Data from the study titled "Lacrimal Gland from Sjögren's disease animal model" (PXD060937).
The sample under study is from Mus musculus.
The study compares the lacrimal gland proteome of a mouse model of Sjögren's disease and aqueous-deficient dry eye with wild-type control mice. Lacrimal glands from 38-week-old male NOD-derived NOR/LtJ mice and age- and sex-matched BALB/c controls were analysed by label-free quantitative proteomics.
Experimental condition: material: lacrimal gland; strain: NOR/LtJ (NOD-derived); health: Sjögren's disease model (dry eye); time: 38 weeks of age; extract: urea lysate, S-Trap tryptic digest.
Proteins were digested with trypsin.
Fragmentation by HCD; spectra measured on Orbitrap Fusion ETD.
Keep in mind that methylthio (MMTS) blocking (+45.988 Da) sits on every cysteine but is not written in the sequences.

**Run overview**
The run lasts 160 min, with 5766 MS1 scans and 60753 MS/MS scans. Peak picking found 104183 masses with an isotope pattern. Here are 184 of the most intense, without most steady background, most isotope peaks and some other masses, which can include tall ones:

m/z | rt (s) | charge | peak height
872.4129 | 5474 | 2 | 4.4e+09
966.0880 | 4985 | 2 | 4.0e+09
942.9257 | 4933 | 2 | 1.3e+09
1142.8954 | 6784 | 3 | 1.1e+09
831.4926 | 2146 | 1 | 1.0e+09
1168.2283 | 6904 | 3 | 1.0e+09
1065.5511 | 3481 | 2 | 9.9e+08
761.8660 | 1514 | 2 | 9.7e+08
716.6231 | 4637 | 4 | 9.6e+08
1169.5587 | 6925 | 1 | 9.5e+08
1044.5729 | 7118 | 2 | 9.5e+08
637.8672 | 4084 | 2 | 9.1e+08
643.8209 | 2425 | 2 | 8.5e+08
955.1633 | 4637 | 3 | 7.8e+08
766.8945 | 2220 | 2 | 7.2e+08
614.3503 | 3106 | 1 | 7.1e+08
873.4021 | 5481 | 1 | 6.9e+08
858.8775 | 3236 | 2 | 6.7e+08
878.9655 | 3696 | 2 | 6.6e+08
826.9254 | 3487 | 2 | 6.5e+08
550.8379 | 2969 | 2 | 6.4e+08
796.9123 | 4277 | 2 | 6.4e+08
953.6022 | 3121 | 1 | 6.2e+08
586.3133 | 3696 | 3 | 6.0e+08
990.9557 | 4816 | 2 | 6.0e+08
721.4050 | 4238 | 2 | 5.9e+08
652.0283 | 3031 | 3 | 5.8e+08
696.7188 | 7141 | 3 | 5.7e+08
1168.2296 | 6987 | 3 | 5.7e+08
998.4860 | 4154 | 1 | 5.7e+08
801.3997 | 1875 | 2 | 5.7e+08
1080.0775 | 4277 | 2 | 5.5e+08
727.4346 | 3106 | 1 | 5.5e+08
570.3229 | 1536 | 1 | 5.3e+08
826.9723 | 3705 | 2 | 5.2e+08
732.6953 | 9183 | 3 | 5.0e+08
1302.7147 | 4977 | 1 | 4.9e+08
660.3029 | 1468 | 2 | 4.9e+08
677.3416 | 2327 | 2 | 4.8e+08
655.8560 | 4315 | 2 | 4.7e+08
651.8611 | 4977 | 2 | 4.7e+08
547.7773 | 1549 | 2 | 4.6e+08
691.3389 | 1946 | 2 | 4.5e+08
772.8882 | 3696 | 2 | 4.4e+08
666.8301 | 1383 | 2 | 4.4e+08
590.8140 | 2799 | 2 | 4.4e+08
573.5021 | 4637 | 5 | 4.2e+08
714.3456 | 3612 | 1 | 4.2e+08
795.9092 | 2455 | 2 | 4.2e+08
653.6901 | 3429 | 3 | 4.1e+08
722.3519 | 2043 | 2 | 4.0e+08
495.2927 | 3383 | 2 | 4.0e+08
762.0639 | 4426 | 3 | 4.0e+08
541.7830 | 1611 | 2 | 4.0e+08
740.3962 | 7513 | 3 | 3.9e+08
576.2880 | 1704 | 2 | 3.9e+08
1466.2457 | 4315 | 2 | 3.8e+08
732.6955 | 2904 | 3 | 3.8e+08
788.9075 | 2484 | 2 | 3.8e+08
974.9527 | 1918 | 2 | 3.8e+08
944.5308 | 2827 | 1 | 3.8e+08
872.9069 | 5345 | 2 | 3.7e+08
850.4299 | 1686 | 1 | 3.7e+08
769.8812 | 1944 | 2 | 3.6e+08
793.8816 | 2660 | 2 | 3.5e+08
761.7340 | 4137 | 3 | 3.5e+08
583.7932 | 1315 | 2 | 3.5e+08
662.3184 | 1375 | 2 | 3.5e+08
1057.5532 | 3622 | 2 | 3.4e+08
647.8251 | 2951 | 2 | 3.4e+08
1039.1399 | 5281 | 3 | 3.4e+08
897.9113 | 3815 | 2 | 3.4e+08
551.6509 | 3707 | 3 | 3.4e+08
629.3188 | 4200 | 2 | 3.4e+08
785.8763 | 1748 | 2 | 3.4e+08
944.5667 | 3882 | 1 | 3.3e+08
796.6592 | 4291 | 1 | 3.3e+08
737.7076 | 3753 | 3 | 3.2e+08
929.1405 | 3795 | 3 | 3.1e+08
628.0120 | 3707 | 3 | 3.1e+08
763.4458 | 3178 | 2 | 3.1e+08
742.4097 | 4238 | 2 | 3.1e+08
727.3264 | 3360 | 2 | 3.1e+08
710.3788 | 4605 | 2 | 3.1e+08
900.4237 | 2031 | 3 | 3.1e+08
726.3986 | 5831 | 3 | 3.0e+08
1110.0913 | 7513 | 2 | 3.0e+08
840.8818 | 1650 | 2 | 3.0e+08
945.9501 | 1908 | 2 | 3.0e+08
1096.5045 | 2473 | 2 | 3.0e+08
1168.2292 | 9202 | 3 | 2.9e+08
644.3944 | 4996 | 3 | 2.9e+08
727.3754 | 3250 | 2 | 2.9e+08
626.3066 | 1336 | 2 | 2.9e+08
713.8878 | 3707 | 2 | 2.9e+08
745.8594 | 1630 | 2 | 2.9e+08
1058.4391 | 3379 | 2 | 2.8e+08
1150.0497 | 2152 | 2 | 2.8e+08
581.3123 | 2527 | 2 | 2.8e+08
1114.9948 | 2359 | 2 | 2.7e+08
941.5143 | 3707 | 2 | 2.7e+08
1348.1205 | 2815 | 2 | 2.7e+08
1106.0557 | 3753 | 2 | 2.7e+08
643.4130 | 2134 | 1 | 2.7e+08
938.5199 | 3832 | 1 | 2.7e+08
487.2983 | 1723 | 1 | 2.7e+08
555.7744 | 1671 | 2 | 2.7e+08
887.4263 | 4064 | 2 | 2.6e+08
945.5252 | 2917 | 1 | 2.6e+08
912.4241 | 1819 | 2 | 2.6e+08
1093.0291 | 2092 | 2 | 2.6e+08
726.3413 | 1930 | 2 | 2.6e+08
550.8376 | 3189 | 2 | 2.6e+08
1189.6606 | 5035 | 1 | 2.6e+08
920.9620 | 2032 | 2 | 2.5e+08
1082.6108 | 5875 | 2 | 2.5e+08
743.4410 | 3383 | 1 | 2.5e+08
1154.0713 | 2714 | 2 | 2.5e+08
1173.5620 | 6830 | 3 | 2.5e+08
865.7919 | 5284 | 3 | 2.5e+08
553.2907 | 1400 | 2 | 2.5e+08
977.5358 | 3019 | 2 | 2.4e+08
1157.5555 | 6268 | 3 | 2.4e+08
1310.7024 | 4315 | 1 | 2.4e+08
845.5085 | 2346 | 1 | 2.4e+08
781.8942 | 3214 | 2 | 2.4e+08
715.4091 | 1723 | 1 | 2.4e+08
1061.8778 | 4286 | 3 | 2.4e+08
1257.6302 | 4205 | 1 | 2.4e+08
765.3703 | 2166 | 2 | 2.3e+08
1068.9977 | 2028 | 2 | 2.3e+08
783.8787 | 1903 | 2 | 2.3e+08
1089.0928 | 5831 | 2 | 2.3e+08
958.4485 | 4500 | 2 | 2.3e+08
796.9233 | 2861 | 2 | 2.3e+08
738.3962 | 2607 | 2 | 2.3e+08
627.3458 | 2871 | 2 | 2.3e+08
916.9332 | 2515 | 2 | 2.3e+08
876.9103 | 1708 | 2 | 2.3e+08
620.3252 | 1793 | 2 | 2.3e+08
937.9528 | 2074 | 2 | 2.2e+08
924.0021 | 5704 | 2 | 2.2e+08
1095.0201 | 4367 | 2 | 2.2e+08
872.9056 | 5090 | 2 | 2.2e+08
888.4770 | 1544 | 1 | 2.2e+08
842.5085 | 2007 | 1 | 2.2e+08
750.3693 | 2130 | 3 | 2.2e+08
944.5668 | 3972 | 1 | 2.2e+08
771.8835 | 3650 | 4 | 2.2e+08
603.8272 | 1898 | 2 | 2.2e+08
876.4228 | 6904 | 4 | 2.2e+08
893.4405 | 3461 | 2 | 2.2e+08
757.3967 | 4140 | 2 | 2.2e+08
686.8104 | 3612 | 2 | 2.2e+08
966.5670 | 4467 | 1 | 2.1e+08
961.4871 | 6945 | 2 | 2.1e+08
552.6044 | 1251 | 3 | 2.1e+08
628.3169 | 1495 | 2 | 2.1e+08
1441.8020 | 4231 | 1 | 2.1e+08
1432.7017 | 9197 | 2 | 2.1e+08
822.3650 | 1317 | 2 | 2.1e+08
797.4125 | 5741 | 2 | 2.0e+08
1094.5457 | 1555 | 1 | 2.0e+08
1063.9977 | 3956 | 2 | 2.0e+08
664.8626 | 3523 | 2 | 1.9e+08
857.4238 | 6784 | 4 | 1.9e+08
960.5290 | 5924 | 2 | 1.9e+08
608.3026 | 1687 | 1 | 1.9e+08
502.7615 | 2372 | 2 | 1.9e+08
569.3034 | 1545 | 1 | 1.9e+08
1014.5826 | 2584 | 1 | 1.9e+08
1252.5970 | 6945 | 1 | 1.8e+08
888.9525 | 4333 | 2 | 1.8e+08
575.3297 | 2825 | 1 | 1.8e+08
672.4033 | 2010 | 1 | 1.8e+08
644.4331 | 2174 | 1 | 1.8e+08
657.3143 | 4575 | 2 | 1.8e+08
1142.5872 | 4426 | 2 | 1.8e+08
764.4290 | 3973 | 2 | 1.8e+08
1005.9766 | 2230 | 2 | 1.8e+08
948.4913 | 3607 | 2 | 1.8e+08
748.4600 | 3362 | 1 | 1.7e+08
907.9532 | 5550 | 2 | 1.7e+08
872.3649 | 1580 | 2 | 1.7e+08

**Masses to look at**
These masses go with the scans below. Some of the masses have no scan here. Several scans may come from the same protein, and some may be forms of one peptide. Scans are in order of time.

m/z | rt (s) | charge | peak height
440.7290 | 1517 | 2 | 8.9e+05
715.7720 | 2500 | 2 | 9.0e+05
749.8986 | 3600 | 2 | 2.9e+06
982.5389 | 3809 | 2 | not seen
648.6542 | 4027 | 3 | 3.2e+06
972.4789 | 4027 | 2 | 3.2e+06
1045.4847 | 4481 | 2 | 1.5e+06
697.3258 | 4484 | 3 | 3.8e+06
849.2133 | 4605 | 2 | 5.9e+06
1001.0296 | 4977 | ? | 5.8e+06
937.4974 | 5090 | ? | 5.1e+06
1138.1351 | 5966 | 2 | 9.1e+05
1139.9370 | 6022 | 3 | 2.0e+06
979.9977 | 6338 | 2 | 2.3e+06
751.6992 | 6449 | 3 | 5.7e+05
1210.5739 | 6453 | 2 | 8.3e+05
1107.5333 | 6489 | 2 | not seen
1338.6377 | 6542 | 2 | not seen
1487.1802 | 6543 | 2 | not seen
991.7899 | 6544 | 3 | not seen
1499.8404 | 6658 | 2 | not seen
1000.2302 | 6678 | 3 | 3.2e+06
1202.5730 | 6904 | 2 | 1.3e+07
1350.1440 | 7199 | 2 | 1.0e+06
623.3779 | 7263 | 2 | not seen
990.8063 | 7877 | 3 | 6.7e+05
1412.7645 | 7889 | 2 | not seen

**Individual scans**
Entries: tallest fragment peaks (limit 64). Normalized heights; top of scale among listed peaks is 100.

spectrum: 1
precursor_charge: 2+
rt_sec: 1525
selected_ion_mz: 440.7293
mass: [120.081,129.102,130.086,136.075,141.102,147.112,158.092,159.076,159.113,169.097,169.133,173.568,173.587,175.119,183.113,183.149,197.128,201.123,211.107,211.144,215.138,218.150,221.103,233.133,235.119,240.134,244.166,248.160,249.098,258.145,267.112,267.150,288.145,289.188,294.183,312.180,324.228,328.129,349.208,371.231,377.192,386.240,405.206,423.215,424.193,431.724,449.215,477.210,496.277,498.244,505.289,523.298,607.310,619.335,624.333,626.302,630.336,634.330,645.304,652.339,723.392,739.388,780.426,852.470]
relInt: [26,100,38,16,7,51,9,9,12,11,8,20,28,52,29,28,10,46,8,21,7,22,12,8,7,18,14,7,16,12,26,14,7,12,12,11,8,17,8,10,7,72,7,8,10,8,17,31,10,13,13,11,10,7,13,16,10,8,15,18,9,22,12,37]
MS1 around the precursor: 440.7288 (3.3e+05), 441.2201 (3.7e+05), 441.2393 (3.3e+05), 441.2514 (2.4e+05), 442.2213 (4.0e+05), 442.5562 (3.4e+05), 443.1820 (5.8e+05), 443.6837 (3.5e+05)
Putative IDs:
  EVEHPAAK, secure, 99%
From: T-complex protein 1 subunit alpha (Tcp1, P11983)
Fragment ions: y1-H2O+ = 129.102; y1-NH3+ = 130.086; y1+ = 147.112; a2+ = 201.123; b2-H2O+ = 211.107; y2+ = 218.150; internal PAA = 240.134; y3+ = 289.188; internal HPAA = 377.192; y4+ = 386.240; parent-H2O++ = 431.724; b4-H2O+ = 477.210; y5+ = 523.298; y6-H2O+ = 634.330; b6-H2O+ = 645.304; y6+ = 652.339

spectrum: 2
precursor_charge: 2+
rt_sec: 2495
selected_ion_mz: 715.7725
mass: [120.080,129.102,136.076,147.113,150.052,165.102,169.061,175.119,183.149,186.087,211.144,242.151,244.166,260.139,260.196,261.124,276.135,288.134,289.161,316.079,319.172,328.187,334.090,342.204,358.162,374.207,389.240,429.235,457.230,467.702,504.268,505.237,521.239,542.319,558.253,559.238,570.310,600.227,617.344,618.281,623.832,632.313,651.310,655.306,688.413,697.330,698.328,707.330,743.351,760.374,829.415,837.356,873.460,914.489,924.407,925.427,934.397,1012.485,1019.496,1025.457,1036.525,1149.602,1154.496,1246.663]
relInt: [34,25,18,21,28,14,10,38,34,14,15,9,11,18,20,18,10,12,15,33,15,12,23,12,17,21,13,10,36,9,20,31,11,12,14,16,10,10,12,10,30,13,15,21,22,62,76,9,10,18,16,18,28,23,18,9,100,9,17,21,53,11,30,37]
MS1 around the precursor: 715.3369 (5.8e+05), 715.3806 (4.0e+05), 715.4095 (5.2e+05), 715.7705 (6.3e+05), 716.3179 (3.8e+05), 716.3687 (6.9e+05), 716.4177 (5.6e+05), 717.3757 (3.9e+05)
Putative IDs:
  CPSYPGSGDGEMGK, probable, 90%
From: GDP-mannose 4,6 dehydratase (Gmds, Q8K0C9)
Fragment ions: y1-H2O+ = 129.102; immonium Y = 136.076; y1+ = 147.113; b3-H2O+ = 316.079; b3+ = 334.090; y10++ = 467.702; y5+ = 521.239; y10+ = 934.397
Probably mixed in: GQPIYIQFSNHK, charge 2, m/z 716.37; its peaks: b2+ = 186.087; y5+ = 632.313; y6+ = 760.374; y7+ = 873.460; y8+ = 1036.525; y9+ = 1149.602; y10+ = 1246.663

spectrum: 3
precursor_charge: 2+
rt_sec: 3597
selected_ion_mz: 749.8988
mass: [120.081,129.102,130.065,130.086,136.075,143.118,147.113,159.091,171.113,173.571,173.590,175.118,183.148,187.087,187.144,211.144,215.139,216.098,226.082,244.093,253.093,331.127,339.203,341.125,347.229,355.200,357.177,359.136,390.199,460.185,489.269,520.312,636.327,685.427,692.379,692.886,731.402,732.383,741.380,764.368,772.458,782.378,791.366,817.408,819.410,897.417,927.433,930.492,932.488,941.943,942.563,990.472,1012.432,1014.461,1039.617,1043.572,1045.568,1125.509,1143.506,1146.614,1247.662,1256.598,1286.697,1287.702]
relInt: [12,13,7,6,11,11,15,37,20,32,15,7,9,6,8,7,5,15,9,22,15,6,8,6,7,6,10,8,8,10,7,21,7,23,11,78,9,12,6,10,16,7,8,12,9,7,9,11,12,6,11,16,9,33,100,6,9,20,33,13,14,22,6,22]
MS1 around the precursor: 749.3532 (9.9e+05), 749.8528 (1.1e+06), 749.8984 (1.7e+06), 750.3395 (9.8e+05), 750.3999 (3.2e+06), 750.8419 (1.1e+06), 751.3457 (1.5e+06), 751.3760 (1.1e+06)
Putative IDs:
  GDWTPGLSPIQTVK, secure, 99%
From: H2-M beta 2 (H2-DMb2, Q31099)
Fragment ions: y1-H2O+ = 129.102; y1-NH3+ = 130.086; y1+ = 147.113; immonium W = 159.091; internal PIQ = 339.203; b3-H2O+ = 341.125; y3+ = 347.229; internal PGLS = 355.200; b3+ = 359.136; b4+ = 460.185; y10++ = 520.312; y6+ = 685.427; parent-NH3++ = 741.380; y7+ = 772.458; y9+ = 942.563; y10+ = 1039.617

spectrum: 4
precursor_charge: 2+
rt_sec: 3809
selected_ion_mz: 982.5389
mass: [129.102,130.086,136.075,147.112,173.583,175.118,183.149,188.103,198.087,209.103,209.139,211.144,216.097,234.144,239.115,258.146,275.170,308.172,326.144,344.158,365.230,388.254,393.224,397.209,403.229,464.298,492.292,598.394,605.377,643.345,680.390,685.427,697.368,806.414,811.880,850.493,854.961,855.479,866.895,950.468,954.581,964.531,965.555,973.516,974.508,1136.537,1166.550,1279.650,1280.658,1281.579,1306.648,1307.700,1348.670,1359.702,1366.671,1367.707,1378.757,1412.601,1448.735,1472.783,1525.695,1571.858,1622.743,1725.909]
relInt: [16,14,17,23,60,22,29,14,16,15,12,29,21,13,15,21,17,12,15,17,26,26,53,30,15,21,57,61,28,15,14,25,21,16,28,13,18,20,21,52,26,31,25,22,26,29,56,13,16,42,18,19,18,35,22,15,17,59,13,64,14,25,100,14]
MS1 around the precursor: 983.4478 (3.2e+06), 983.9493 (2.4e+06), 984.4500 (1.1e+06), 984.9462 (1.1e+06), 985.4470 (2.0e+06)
Putative IDs:
  ALAHVLSEESELSPLLQK, secure, 99%
From: Sec1 family domain-containing protein 2 (Scfd2, Q8BTY8)
Fragment ions: y1-H2O+ = 129.102; y1-NH3+ = 130.086; y1+ = 147.112; y2-NH3+ = 258.146; y2+ = 275.170; internal AHV = 308.172; a4+ = 365.230; y3+ = 388.254; b4+ = 393.224; a5+ = 464.298; b5+ = 492.292; y5+ = 598.394; b6+ = 605.377; y6+ = 685.427; y15++ = 854.961; b11+ = 1166.550; b12+ = 1279.650; b12+ M+1 = 1280.658; b13-H2O+ = 1348.670; y12+ = 1359.702; b13+ = 1366.671; y13+ = 1472.783; y14+ = 1571.858
Probably mixed in: NTQPIMDTDGSYFVYSK, charge 2, m/z 983.45; its peaks: b2+ = 216.097; y2+ = 234.144; b3+ = 344.158; y3+ = 397.209; y5+ = 643.345; y12+ = 1412.601; y13+ = 1525.695; y14+ = 1622.743

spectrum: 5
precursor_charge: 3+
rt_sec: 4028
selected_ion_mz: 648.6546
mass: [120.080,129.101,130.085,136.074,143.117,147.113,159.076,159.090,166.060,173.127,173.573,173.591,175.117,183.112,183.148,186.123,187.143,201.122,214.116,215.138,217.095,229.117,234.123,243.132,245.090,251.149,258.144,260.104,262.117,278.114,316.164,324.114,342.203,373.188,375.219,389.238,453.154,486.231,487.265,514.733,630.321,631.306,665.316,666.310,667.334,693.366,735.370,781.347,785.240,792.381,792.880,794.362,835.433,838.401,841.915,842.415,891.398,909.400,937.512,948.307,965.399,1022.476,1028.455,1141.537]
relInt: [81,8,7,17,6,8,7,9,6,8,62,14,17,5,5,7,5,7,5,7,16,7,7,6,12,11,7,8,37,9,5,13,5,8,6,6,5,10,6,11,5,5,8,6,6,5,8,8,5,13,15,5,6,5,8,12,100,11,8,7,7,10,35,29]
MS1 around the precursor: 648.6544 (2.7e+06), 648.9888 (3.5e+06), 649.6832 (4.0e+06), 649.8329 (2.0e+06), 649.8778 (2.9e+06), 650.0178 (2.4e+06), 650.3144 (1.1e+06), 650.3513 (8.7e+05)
Putative IDs:
  FNVNNTILHPEIVECR, secure, 99%
From: Xaa-Pro dipeptidase (Pepd, Q11136)
Fragment ions: immonium F = 120.080; y1+ = 175.117; internal NV-CO = 186.123; internal TI-CO = 187.143; internal VE-CO = 201.122; internal NV = 214.116; internal TI = 215.138; internal VE = 229.117; a2+ = 234.123; internal EI = 243.132; b2-NH3+ = 245.090; internal LH = 251.149; b2+ = 262.117; y2+ = 324.114; y3+ = 453.154; y8++ = 514.733; y13++ = 792.381; y13++ M+1 = 792.880; y14++ = 841.915; y14++ M+1 = 842.415; y7+ = 891.398; y8+ = 1028.455; y9+ = 1141.537

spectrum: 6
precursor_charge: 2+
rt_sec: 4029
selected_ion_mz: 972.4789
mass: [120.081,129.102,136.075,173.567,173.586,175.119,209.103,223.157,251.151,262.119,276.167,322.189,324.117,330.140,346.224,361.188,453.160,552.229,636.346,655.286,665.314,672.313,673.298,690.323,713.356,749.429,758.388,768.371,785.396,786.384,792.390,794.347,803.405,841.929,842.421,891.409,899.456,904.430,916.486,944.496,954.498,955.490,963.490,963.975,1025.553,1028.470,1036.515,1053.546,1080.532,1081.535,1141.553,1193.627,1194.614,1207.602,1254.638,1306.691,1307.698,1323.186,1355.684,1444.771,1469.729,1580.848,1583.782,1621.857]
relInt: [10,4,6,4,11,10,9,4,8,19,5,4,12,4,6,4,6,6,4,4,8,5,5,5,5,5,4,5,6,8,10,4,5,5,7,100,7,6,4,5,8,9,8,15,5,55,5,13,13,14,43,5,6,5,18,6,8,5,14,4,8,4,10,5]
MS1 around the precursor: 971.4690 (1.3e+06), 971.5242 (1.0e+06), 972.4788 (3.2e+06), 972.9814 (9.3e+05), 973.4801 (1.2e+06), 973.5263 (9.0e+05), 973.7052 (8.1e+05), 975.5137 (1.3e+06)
The same neutral mass as scan 5, at another charge and at about the same time. Recurring here: scan 5's y1+, y2+, y3+, y7+, y8+, y9+, y13++ and y14++.
Putative IDs:
  FNVNNTILHPEIVECR, secure, 99%
From: Xaa-Pro dipeptidase (Pepd, Q11136)
Fragment ions: immonium F = 120.081; y1+ = 175.119; internal LH-CO = 223.157; internal LH = 251.151; b2+ = 262.119; y2+ = 324.117; internal NNT = 330.140; b3+ = 361.188; y3+ = 453.160; y4+ = 552.229; y5+ = 665.314; b6-H2O+ = 672.313; b6-NH3+ = 673.298; b6+ = 690.323; b7-H2O+ = 785.396; b7-NH3+ = 786.384; y13++ = 792.390; b7+ = 803.405; y14++ = 841.929; y7+ = 891.409; b8+ = 916.486; parent-NH3++ = 963.975; a9+ = 1025.553; y8+ = 1028.470; b9-NH3+ = 1036.515; b9+ = 1053.546; y9+ = 1141.553; y10+ = 1254.638; y11+ = 1355.684; y12+ = 1469.729; y13+ = 1583.782

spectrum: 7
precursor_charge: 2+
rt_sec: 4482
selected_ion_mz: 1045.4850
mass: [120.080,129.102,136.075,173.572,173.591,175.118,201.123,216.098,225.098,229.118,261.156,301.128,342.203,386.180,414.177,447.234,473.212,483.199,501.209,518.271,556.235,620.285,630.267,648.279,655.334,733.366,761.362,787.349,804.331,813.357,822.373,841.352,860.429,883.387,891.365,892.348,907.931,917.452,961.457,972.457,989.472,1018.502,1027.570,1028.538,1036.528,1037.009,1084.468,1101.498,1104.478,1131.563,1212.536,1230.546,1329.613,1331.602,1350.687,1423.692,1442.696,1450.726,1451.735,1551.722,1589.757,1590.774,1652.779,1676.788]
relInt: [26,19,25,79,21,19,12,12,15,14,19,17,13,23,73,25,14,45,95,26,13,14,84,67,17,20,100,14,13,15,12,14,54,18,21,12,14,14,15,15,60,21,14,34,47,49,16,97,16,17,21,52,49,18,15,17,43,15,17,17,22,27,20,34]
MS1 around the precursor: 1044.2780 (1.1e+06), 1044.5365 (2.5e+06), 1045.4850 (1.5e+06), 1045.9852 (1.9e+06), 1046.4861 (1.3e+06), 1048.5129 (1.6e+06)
Putative IDs:
  (ac)-AYHSFLVEPISCHAWNK, secure, 99%
From: Actin-related protein 2/3 complex subunit 1B (Arpc1b, Q9WV32)
Fragment ions: immonium F = 120.080; y1-H2O+ = 129.102; immonium Y = 136.075; internal IS = 201.123; internal HS = 225.098; internal VE = 229.118; y2+ = 261.156; internal YH = 301.128; internal LVE = 342.203; a3+ = 386.180; b3+ = 414.177; y3+ = 447.234; a4+ = 473.212; b4-H2O+ = 483.199; b4+ = 501.209; y4+ = 518.271; a5+ = 620.285; b5-H2O+ = 630.267; b5+ = 648.279; y5+ = 655.334; a6+ = 733.366; b6+ = 761.362; y6+ = 804.331; b14-H2O++ = 813.357; b14++ = 822.373; b7+ = 860.429; y7+ = 891.365; b8+ = 989.472; y9-NH3+ = 1084.468; y9+ = 1101.498; y10-H2O+ = 1212.536; y10+ = 1230.546; y11+ = 1329.613; y12+ = 1442.696; y13+ = 1589.757; y13+ M+1 = 1590.774; y14+ = 1676.788

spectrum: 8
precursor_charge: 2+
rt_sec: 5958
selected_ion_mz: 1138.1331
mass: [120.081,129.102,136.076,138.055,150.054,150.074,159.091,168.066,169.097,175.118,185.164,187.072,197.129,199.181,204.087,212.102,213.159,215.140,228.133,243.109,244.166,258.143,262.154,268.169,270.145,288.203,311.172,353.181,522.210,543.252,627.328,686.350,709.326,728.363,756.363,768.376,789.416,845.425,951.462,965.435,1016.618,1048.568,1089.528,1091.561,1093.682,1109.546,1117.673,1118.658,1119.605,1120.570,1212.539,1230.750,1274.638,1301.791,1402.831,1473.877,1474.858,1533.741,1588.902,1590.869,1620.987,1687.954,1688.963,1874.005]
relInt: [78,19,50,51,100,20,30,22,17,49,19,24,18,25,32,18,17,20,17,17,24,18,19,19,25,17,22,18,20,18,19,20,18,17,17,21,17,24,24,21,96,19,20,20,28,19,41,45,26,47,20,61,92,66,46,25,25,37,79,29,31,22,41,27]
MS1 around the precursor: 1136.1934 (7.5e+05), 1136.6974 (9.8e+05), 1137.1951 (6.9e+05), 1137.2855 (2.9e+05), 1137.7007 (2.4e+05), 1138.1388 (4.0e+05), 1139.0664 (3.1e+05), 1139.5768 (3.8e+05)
Putative IDs:
  LSSLGEVDATALTPELLLYIR at M+1, secure, 99%
From: Sec1 family domain-containing protein 2 (Scfd2, Q8BTY8)
Fragment ions: immonium Y = 136.076; y1+ = 175.118; b3-H2O+ = 270.145; y2+ = 288.203; y8+ = 1016.618; y9+ = 1117.673; y10+ = 1230.750; y11+ = 1301.791; y12+ = 1402.831; y13+ = 1473.877; y14+ = 1588.902; y15+ = 1687.954; y15+ M+1 = 1688.963; y17+ = 1874.005

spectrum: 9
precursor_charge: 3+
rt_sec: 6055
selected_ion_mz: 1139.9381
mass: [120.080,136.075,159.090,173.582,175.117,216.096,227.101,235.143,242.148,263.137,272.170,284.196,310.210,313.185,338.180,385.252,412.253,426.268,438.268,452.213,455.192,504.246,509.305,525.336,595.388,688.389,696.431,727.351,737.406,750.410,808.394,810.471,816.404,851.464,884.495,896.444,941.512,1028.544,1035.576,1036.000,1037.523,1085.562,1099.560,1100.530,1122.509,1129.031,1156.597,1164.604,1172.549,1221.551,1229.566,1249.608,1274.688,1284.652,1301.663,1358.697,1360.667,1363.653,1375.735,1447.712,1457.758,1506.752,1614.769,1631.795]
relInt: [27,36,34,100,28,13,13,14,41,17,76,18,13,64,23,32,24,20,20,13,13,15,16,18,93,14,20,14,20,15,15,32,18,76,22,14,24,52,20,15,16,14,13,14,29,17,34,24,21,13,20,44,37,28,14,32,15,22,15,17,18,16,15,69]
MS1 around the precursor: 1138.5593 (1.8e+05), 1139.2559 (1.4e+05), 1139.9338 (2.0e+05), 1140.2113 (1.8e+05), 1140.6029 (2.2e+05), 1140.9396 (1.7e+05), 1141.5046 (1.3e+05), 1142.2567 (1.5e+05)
Putative IDs:
  LQALVYPVLQALDFNTPSYQQSMNTPILPR, secure, 99%
From: Neutral cholesterol ester hydrolase 1 (Nceh1, Q8BLF1)
Fragment ions: immonium F = 120.080; immonium Y = 136.075; y1+ = 175.117; internal NT = 216.096; internal VY-CO = 235.143; b2+ = 242.148; internal VY = 263.137; y2+ = 272.170; internal ALV = 284.196; internal PVL = 310.210; b3+ = 313.185; y3+ = 385.252; internal QALV = 412.253; b4+ = 426.268; internal PVLQ = 438.268; internal PVLQA = 509.305; b5+ = 525.336; y5+ = 595.388; b6+ = 688.389; y6+ = 696.431; y7+ = 810.471; y14++ = 816.404; y8+ = 941.512; y9+ = 1028.544; y10+ = 1156.597; y11+ = 1284.652; y12+ = 1447.712; y14-NH3+ = 1614.769; y14+ = 1631.795

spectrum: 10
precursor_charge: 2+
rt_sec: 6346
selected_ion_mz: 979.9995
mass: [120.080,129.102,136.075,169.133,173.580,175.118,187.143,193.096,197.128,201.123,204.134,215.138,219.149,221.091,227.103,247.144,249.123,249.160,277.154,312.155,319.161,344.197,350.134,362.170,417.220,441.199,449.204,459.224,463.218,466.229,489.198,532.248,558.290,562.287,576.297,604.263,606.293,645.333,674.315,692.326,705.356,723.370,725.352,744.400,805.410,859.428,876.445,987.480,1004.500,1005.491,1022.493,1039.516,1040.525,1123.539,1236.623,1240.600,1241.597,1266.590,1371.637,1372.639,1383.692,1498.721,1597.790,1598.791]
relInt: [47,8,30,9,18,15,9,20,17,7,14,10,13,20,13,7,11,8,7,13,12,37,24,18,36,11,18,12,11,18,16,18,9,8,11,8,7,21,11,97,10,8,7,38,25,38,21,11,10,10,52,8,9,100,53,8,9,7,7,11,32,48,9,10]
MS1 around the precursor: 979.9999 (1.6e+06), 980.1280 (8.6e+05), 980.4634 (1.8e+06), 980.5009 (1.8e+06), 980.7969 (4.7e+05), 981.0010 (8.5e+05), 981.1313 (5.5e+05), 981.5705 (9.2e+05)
Putative IDs:
  LTFVDFLTYDVLDQNR, secure, 99%
From: Glutathione S-transferase Mu 5 (Gstm5, P48774)
Fragment ions: immonium F = 120.080; immonium Y = 136.075; y1+ = 175.118; a2+ = 187.143; b2-H2O+ = 197.128; b2+ = 215.138; internal FV-CO = 219.149; internal FV = 247.144; internal TF = 249.123; b3-H2O+ = 344.197; internal FVD = 362.170; y3+ = 417.220; internal TFVD = 463.218; y4+ = 532.248; b5-H2O+ = 558.290; b5+ = 576.297; y5+ = 645.333; b6-H2O+ = 705.356; b6+ = 723.370; y6+ = 744.400; y7+ = 859.428; y8+ = 1022.493; y9+ = 1123.539; y10+ = 1236.623; y11+ = 1383.692; y12+ = 1498.721; y13+ = 1597.790; y13+ M+1 = 1598.791

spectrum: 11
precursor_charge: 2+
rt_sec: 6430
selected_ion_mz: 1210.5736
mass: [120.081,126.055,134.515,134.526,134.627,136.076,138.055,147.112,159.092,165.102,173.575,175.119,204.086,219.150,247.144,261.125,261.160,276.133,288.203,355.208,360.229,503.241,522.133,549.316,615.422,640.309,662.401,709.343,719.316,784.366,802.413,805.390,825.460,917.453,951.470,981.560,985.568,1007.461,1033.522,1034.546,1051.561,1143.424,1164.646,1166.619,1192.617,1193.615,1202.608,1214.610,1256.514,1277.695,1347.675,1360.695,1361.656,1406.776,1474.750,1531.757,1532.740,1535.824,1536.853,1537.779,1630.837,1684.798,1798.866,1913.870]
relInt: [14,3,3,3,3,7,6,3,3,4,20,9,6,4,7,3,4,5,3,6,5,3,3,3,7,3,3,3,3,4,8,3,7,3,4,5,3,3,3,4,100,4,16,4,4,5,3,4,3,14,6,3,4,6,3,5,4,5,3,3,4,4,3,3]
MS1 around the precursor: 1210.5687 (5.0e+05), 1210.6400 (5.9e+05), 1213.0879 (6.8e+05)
Putative IDs:
  VFIM(ox)DNCEELIPEYLNFIR, secure, 99%
From: Heat shock protein HSP 90-alpha (Hsp90aa1, P07901)
Fragment ions: immonium F = 120.081; immonium Y = 136.076; y1+ = 175.119; a2+ = 219.150; b2+ = 247.144; internal FI = 261.160; y2+ = 288.203; b3+ = 360.229; internal NCEE = 522.133; y4+ = 549.316; y5+ = 662.401; b6-NH3+ = 719.316; y6+ = 825.460; y8-NH3+ = 1034.546; y8+ = 1051.561; b9+ = 1143.424; y9+ = 1164.646; b10+ = 1256.514; y11+ = 1406.776; y12+ = 1535.824; y13+ = 1684.798; y14+ = 1798.866; y15+ = 1913.870

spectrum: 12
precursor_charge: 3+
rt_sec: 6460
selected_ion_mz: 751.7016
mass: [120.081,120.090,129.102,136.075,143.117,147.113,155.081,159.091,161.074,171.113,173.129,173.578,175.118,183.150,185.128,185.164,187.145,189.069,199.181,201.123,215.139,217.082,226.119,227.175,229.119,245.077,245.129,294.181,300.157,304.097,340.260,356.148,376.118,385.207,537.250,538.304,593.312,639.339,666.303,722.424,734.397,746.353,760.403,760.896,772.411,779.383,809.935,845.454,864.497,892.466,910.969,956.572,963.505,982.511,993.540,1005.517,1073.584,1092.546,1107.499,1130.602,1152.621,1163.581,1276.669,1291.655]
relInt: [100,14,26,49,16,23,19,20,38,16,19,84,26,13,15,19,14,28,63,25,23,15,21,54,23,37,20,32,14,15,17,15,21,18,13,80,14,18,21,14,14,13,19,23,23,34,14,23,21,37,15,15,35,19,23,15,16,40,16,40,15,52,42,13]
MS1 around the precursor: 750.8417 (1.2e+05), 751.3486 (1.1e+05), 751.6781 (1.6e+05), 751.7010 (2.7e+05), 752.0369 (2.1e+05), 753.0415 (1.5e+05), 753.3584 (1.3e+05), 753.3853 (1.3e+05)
Putative IDs:
  GMDEMAVEFLHELNVPFFK, probable, 90%
From: N-acetylneuraminate-9-phosphate synthase (Nans, Q99J77)
Fragment ions: immonium F = 120.081; y1-H2O+ = 129.102; y1+ = 147.113; a2+ = 161.074; b2+ = 189.069; y2+ = 294.181; internal AVE = 300.157; b3+ = 304.097; internal MDE = 376.118; y4+ = 538.304; y12++ = 760.403; y13++ = 809.935; y14++ = 845.454; y7+ = 864.497; y15++ = 910.969; y8+ = 993.540; y9+ = 1130.602

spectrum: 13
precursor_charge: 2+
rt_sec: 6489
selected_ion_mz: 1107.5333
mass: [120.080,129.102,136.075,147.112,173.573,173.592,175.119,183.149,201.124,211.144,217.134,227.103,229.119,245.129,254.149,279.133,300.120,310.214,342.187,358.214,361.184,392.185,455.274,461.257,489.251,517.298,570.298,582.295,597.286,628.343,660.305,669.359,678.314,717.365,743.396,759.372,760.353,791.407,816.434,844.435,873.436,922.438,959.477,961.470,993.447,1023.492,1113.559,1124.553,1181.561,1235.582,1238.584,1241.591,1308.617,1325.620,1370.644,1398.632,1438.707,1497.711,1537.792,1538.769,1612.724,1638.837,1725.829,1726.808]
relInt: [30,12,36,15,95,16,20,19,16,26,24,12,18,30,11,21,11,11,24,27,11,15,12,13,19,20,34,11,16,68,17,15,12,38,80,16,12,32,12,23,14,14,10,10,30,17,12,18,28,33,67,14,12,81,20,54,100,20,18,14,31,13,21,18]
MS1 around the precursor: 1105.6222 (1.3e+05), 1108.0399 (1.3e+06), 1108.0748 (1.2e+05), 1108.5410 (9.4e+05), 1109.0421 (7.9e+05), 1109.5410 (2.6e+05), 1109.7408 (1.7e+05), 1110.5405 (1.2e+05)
Putative IDs:
  FPLMLDVYELCTPELQEK, secure, 99%
From: Ubiquitin carboxyl-terminal hydrolase 14 (Usp14, Q9JMA1)
Fragment ions: immonium F = 120.080; y1-H2O+ = 129.102; immonium Y = 136.075; y1+ = 147.112; a2+ = 217.134; b2+ = 245.129; internal PLM = 342.187; b3+ = 358.214; a4+ = 461.257; b4+ = 489.251; y4+ = 517.298; internal PLMLD = 570.298; internal PELQE = 597.286; b6+ = 717.365; y6+ = 743.396; b7+ = 816.434; y7+ = 844.435; b8-H2O+ = 961.470; y8+ = 993.447; y10+ = 1235.582; b11+ = 1370.644; y11+ = 1398.632; y12+ = 1497.711; y13+ = 1612.724; y14+ = 1725.829
Probably mixed in: DLYANTVLSGGTTMYPGIADR, charge 2, m/z 1108.04; its peaks: y1+ = 175.119; b2+ = 229.119; y3+ = 361.184; b3+ = 392.185; y6+ = 628.343; b6+ = 678.314; y7+ = 791.407; y9+ = 1023.492; y11+ = 1181.561; y12+ = 1238.584; y13+ = 1325.620; y14+ = 1438.707

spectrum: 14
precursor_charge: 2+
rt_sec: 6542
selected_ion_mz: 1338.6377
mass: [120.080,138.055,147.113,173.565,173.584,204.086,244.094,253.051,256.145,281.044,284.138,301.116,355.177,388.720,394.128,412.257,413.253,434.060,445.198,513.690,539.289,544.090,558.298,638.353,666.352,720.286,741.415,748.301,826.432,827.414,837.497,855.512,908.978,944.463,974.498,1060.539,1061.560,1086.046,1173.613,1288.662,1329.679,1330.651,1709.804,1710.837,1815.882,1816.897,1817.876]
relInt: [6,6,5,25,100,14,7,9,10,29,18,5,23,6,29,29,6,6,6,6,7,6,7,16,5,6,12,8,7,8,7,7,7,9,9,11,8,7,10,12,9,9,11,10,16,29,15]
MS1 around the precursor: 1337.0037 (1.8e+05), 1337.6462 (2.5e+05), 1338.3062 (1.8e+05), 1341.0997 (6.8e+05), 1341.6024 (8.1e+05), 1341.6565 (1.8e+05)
Putative IDs:
  CMLLPWAPADMLDLSFSTPEPPAK, probable, 90%
From: Tubulin--tyrosine ligase-like protein 12 (Ttll12, Q3UDE2)
Fragment ions: immonium F = 120.080; y1+ = 147.113; a2+ = 253.051; b2+ = 281.044; internal PWA = 355.177; b3+ = 394.128; y4+ = 412.257; y6+ = 638.353; y8+ = 826.432; y10+ = 1060.539; y11+ = 1173.613; y12+ = 1288.662; y17+ = 1815.882; y17+ M+1 = 1816.897

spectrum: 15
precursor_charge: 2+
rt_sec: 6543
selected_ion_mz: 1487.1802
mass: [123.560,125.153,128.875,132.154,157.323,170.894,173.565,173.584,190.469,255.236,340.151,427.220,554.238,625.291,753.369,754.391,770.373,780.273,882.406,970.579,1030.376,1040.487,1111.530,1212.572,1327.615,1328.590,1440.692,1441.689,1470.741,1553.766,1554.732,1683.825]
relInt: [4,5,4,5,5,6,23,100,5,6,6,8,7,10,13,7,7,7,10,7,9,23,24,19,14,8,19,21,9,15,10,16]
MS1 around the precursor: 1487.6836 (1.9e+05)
Putative IDs:
  QVEVDAQQCMLEILDTAGTEQFTAMR, probable, 90%
From: Ras-related protein Rap-1b (Rap1b, Q99JI6)
Fragment ions: b3-NH3+ = 340.151; b5-NH3+ = 554.238; b6-NH3+ = 625.291; y6+ = 753.369; b7+ = 770.373; y7+ = 882.406; b9-NH3+ = 1030.376; y9+ = 1040.487; y10+ = 1111.530; y11+ = 1212.572; y12+ = 1327.615; y13+ = 1440.692; y13+ M+1 = 1441.689; y14+ = 1553.766

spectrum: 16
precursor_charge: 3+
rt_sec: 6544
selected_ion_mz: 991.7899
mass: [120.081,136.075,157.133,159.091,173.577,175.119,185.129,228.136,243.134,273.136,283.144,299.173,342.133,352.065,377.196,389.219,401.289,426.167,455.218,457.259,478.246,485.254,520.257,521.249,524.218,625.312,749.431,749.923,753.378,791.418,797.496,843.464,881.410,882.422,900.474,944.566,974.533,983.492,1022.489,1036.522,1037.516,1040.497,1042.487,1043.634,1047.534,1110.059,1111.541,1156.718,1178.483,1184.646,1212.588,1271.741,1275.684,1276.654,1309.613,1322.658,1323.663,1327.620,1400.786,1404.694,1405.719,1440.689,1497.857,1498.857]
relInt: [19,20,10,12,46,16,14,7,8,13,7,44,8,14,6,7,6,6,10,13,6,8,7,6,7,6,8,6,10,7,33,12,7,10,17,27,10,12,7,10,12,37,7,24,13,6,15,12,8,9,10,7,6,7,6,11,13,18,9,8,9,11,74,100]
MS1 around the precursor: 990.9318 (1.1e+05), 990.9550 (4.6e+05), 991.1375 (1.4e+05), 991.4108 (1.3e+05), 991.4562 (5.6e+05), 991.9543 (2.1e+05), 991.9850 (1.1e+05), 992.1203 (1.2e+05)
The same neutral mass as scan 15, in a different charge state and at about the same time. Recurring here: that scan's y6+, y7+, y9+, y10+, y11+, y12+ and y13+.
Putative IDs:
  QVEVDAQQCMLEILDTAGTEQFTAMR, secure, 99%
From: Ras-related protein Rap-1b (Rap1b, Q99JI6)
Fragment ions: immonium F = 120.081; y1+ = 175.119; b2+ = 228.136; y3+ = 377.196; y4+ = 478.246; y5+ = 625.312; y6+ = 753.378; b8-NH3+ = 881.410; y7+ = 882.422; y9-H2O+ = 1022.489; y9+ = 1040.497; y10+ = 1111.541; b10+ = 1178.483; y11+ = 1212.588; y12-H2O+ = 1309.613; y12+ = 1327.620; y13+ = 1440.689
Probably mixed in: YFDSFGDLSSASAIMGNAK, charge 2, m/z 990.95; its peaks: y4+ = 389.219; b3+ = 426.167; y5+ = 520.257; y8+ = 791.418; y11+ = 1036.522

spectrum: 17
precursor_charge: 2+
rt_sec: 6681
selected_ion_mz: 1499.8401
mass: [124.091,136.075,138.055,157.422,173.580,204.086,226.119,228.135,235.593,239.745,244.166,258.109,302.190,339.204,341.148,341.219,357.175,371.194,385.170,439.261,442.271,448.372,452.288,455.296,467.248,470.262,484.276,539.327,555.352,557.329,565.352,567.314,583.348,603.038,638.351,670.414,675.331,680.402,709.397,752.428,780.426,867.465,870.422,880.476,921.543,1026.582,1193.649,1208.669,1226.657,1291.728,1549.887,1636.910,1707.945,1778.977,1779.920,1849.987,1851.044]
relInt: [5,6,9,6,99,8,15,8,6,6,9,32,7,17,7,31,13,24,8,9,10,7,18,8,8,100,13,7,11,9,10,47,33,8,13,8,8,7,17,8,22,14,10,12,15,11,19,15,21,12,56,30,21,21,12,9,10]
Putative IDs:
  IVQEIPQLLDAAASPLIAEQEVLEALPK, secure, 99%
From: Neutral cholesterol ester hydrolase 1 (Nceh1, Q8BLF1)
Fragment ions: internal PQ = 226.119; internal VQ = 228.135; y2+ = 244.166; internal QE = 258.109; internal IPQ = 339.204; b3+ = 341.219; internal VQE = 357.175; internal QEI = 371.194; internal IPQL = 452.288; b4+ = 470.262; a5+ = 555.352; y5+ = 557.329; internal PQLLD = 567.314; b5+ = 583.348; internal PQLLDA = 638.351; y6+ = 670.414; b6+ = 680.402; b8+ = 921.543; y9+ = 1026.582; y23++ = 1208.669; y11+ = 1226.657; b12+ = 1291.728; y14+ = 1549.887; y15+ = 1636.910; y16+ = 1707.945; y17+ = 1778.977

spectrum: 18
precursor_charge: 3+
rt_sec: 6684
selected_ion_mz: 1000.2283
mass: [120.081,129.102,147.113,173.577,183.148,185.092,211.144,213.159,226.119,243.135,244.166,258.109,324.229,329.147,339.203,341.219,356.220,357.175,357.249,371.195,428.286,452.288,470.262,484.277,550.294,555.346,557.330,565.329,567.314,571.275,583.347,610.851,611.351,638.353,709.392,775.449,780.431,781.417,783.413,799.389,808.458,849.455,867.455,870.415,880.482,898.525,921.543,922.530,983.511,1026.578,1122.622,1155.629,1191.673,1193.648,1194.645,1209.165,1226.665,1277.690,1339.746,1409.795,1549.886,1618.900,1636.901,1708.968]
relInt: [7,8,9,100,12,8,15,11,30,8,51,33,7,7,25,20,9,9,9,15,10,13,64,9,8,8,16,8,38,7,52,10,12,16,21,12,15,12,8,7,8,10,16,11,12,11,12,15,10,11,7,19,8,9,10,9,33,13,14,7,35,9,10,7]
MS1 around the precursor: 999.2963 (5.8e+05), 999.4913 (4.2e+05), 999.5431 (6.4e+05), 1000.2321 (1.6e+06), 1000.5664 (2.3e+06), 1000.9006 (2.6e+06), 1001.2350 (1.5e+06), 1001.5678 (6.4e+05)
The same neutral mass as scan 17, at another charge and at about the same time. The peaks in common include that scan's b5+, b8+, y2+, y5+, y9+, y11+, y14+ and y15+.
Putative IDs:
  IVQEIPQLLDAAASPLIAEQEVLEALPK, secure, 99%
From: Neutral cholesterol ester hydrolase 1 (Nceh1, Q8BLF1)
Fragment ions: y1-H2O+ = 129.102; y1+ = 147.113; internal IP-CO = 183.148; internal SP = 185.092; internal IP = 211.144; b2+ = 213.159; internal PQ = 226.119; internal EI = 243.135; y2+ = 244.166; internal QE = 258.109; internal PLI = 324.229; internal AEQ = 329.147; internal IPQ = 339.203; b3+ = 341.219; internal VQE = 357.175; y3+ = 357.249; internal QEI = 371.195; y4+ = 428.286; internal IPQL = 452.288; b4+ = 470.262; a5+ = 555.346; y5+ = 557.330; b5-H2O+ = 565.329; internal PQLLD = 567.314; b5+ = 583.347; internal PQLLDA = 638.353; y14++ = 775.449; b7+ = 808.458; y8+ = 898.525; b8+ = 921.543; y9+ = 1026.578; y10+ = 1155.629; y11+ = 1226.665; y12+ = 1339.746; y14+ = 1549.886; y15-H2O+ = 1618.900; y15+ = 1636.901

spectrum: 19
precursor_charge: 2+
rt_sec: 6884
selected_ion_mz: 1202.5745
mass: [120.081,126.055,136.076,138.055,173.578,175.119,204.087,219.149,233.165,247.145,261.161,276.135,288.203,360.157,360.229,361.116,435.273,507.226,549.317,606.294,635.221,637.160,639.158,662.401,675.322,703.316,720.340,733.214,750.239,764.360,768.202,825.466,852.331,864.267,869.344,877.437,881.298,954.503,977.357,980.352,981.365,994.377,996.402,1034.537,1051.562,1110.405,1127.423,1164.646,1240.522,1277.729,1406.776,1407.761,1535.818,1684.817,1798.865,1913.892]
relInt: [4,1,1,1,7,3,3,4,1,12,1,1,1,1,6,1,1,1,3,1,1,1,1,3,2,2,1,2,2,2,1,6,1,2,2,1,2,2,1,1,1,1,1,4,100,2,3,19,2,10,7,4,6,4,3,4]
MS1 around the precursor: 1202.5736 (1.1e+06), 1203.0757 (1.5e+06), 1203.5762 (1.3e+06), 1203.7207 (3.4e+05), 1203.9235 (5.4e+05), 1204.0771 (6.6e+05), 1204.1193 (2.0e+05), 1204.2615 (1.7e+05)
Relative to scan 11, the neutral mass is about 16.00 Da lighter. Shared peaks include scan 11's y6+, y8+, y9+, y11+, y12+, y13+, y14+ and y15+. Shifted by that mass: that scan's b9+ to 1127.423.
Putative IDs:
  VFIMDNCEELIPEYLNFIR, secure, 99%
From: Heat shock protein HSP 90-alpha (Hsp90aa1, P07901)
Fragment ions: immonium F = 120.081; immonium Y = 136.076; y1+ = 175.119; a2+ = 219.149; internal FI-CO = 233.165; b2+ = 247.145; internal FI = 261.161; y2+ = 288.203; internal IMD = 360.157; b3+ = 360.229; y3+ = 435.273; internal FIMD = 507.226; y4+ = 549.317; b5+ = 606.294; y5+ = 662.401; b6-NH3+ = 703.316; b6+ = 720.340; internal PEYLNF = 764.360; y6+ = 825.466; b7+ = 869.344; y7+ = 954.503; b8-NH3+ = 981.365; y8-NH3+ = 1034.537; y8+ = 1051.562; b9-NH3+ = 1110.405; b9+ = 1127.423; y9+ = 1164.646; y10+ = 1277.729; y11+ = 1406.776; y12+ = 1535.818; y13+ = 1684.817; y14+ = 1798.865; y15+ = 1913.892

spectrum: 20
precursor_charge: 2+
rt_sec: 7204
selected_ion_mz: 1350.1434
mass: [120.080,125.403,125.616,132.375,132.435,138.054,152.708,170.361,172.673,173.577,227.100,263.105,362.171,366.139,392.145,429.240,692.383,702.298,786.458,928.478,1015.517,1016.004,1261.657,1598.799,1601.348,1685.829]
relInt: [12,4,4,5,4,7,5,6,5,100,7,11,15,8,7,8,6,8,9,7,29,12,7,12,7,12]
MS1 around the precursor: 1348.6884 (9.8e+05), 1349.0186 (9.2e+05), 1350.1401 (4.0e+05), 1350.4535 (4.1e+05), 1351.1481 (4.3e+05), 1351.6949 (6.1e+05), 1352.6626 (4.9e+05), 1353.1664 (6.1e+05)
Putative IDs:
  FDVFEDFISPTTAAQTLLFTACSK at M+1, probable, 90%
From: Importin-7 (Ipo7, Q9EPL8)
Fragment ions: immonium F = 120.080; b2+ = 263.105; b3+ = 362.171; internal FED = 392.145; y6+ = 702.298; y8+ = 928.478; y15+ = 1598.799; y16+ = 1685.829

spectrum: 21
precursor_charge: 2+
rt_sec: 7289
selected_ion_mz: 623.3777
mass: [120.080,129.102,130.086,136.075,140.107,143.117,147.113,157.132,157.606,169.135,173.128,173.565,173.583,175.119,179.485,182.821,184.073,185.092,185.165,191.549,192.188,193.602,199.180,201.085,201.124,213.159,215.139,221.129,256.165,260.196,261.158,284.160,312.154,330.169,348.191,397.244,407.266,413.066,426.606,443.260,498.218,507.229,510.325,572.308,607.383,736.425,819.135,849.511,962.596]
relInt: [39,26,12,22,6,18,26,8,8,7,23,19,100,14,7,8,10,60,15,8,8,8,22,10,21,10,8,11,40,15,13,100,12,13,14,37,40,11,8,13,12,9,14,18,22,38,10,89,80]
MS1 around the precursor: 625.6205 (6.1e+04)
Putative IDs:
  (ac)-AAVILESIFLK, secure, 99%
From: Tyrosine-protein kinase BTK (Btk, P35991)
Fragment ions: immonium F = 120.080; y1-H2O+ = 129.102; y1-NH3+ = 130.086; y1+ = 147.113; internal SI-CO = 173.128; b2+ = 185.092; internal VI-CO = 185.165; internal SI = 201.124; internal VI = 213.159; a3+ = 256.165; y2+ = 260.196; internal IF = 261.158; b3+ = 284.160; internal SIF = 348.191; b4+ = 397.244; y3+ = 407.266; b5+ = 510.325; y5+ = 607.383; y6+ = 736.425; y7+ = 849.511; y8+ = 962.596

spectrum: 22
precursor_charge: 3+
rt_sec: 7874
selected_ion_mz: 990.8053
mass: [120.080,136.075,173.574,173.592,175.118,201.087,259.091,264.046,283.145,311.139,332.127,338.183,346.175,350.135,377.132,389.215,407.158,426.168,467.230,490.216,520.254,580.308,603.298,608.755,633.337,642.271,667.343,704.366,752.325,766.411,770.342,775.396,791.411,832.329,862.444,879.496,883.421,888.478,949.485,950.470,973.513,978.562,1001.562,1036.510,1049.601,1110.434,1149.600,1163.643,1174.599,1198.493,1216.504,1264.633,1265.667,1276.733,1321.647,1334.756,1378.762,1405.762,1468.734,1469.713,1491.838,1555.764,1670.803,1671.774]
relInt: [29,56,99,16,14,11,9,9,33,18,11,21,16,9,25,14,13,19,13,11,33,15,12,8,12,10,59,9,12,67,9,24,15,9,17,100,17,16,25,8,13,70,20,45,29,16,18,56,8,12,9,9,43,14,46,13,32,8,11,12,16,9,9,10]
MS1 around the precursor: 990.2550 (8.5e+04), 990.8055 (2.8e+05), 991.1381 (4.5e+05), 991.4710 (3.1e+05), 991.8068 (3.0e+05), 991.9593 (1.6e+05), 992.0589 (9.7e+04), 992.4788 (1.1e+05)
Putative IDs:
  ISYYDQLCTTMAEELNAVIVSIEYR, secure, 99%
From: Neutral cholesterol ester hydrolase 1 (Nceh1, Q8BLF1)
Fragment ions: immonium Y = 136.075; y1+ = 175.118; internal AE = 201.087; internal EE = 259.091; internal MAE = 332.127; y2+ = 338.183; b3-H2O+ = 346.175; internal YDQ = 407.158; y3+ = 467.230; y4+ = 580.308; y5+ = 667.343; b6-H2O+ = 752.325; y6+ = 766.411; b6+ = 770.342; y7+ = 879.496; b7+ = 883.421; y8+ = 978.562; y9+ = 1049.601; y10+ = 1163.643; b10-H2O+ = 1216.504; y11+ = 1276.733; y12+ = 1405.762
Probably mixed in: YFDSFGDLSSASAIMGNAK, charge 2, m/z 990.96; its peaks: b2+ = 311.139; y4+ = 389.215; b3+ = 426.168; y5+ = 520.254; y6+ = 633.337; y8+ = 791.411; y9+ = 862.444; y10+ = 949.485; y11+ = 1036.510; y12+ = 1149.600; y14+ = 1321.647

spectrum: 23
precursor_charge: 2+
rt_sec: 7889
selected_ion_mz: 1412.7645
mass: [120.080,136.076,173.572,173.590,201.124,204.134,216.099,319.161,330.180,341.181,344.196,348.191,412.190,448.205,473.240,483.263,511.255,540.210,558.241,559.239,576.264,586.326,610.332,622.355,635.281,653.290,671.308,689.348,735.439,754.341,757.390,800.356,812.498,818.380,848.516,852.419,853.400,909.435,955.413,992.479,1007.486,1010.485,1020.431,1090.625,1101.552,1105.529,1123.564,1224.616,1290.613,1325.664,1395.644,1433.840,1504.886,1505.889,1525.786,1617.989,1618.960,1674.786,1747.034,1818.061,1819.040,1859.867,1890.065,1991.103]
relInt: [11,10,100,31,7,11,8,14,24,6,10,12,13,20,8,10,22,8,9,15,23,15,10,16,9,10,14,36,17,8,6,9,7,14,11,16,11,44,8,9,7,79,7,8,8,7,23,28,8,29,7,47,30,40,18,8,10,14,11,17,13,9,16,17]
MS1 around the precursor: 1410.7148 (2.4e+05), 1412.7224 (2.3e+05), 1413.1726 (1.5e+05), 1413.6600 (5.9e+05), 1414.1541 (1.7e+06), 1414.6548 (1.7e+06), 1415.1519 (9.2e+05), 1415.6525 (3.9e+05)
Putative IDs:
  GSNNTTLFTAAEIAPFVEILLTNLFK, probable, 90%
From: Exportin-2 (Cse1l, Q9ERK4)
Fragment ions: immonium F = 120.080; y5+ = 622.355; b7-NH3+ = 671.308; y6+ = 735.439; b8-NH3+ = 818.380; y7+ = 848.516; b10+ = 1007.486; y12+ = 1433.840; y13+ = 1504.886; y13+ M+1 = 1505.889; y14+ = 1617.989; y15+ = 1747.034; y16+ = 1818.061
Probably mixed in: VTFYVNENGQCSLTTITGYLQEDGK, charge 2, m/z 1413.65; its peaks: b2+ = 201.124; y2+ = 204.134; y3+ = 319.161; b3+ = 348.191; y4+ = 448.205; b4+ = 511.255; y5+ = 576.264; b5+ = 610.332; y6+ = 689.348; y7+ = 852.419; y8+ = 909.435; y9+ = 1010.485; y10+ = 1123.564; y11+ = 1224.616; y12+ = 1325.664; y14+ = 1525.786; y15+ = 1674.786; y17+ = 1859.867

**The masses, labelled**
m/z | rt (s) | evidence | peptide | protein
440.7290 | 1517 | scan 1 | EVEHPAAK | Tcp1
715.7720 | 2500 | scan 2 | CPSYPGSGDGEMGK | Gmds
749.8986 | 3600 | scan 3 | GDWTPGLSPIQTVK | H2-DMb2
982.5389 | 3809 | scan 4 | ALAHVLSEESELSPLLQK | Scfd2
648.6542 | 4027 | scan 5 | FNVNNTILHPEIVECR | Pepd
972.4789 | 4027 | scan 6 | FNVNNTILHPEIVECR | Pepd
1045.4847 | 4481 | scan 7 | (ac)-AYHSFLVEPISCHAWNK | Arpc1b
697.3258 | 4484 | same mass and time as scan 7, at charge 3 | (ac)-AYHSFLVEPISCHAWNK | Arpc1b
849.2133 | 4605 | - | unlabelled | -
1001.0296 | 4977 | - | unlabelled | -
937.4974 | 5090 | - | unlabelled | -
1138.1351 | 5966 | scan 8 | LSSLGEVDATALTPELLLYIR at M+1 | Scfd2
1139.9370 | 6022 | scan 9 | LQALVYPVLQALDFNTPSYQQSMNTPILPR | Nceh1
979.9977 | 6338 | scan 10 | LTFVDFLTYDVLDQNR | Gstm5
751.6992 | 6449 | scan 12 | GMDEMAVEFLHELNVPFFK | Nans
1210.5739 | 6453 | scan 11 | VFIM(ox)DNCEELIPEYLNFIR | Hsp90aa1
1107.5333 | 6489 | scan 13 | FPLMLDVYELCTPELQEK | Usp14
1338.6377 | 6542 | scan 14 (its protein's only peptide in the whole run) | CMLLPWAPADMLDLSFSTPEPPAK | Ttll12 (rests on one peptide)
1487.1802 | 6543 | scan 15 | QVEVDAQQCMLEILDTAGTEQFTAMR | Rap1b
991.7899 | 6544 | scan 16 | QVEVDAQQCMLEILDTAGTEQFTAMR | Rap1b
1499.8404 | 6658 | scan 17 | IVQEIPQLLDAAASPLIAEQEVLEALPK | Nceh1
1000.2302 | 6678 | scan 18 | IVQEIPQLLDAAASPLIAEQEVLEALPK | Nceh1
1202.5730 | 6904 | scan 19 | VFIMDNCEELIPEYLNFIR | Hsp90aa1
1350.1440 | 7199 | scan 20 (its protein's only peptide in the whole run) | FDVFEDFISPTTAAQTLLFTACSK at M+1 | Ipo7 (rests on one peptide)
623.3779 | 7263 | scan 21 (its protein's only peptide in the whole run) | (ac)-AAVILESIFLK | Btk (rests on one peptide)
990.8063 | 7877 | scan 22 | ISYYDQLCTTMAEELNAVIVSIEYR | Nceh1
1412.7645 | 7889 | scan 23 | GSNNTTLFTAAEIAPFVEILLTNLFK | Cse1l

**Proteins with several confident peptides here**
- Scans 4 and 8: 2 peptides of Sec1 family domain-containing protein 2 (Scfd2, Q8BTY8). These scans cover residues 197-217 and 501-518 of its 684 residues.
- Scans 9, 17, 18 and 22: 3 peptides of Neutral cholesterol ester hydrolase 1 (Nceh1, Q8BLF1). These scans cover residues 124-148, 216-245 and 312-339 of its 408 residues.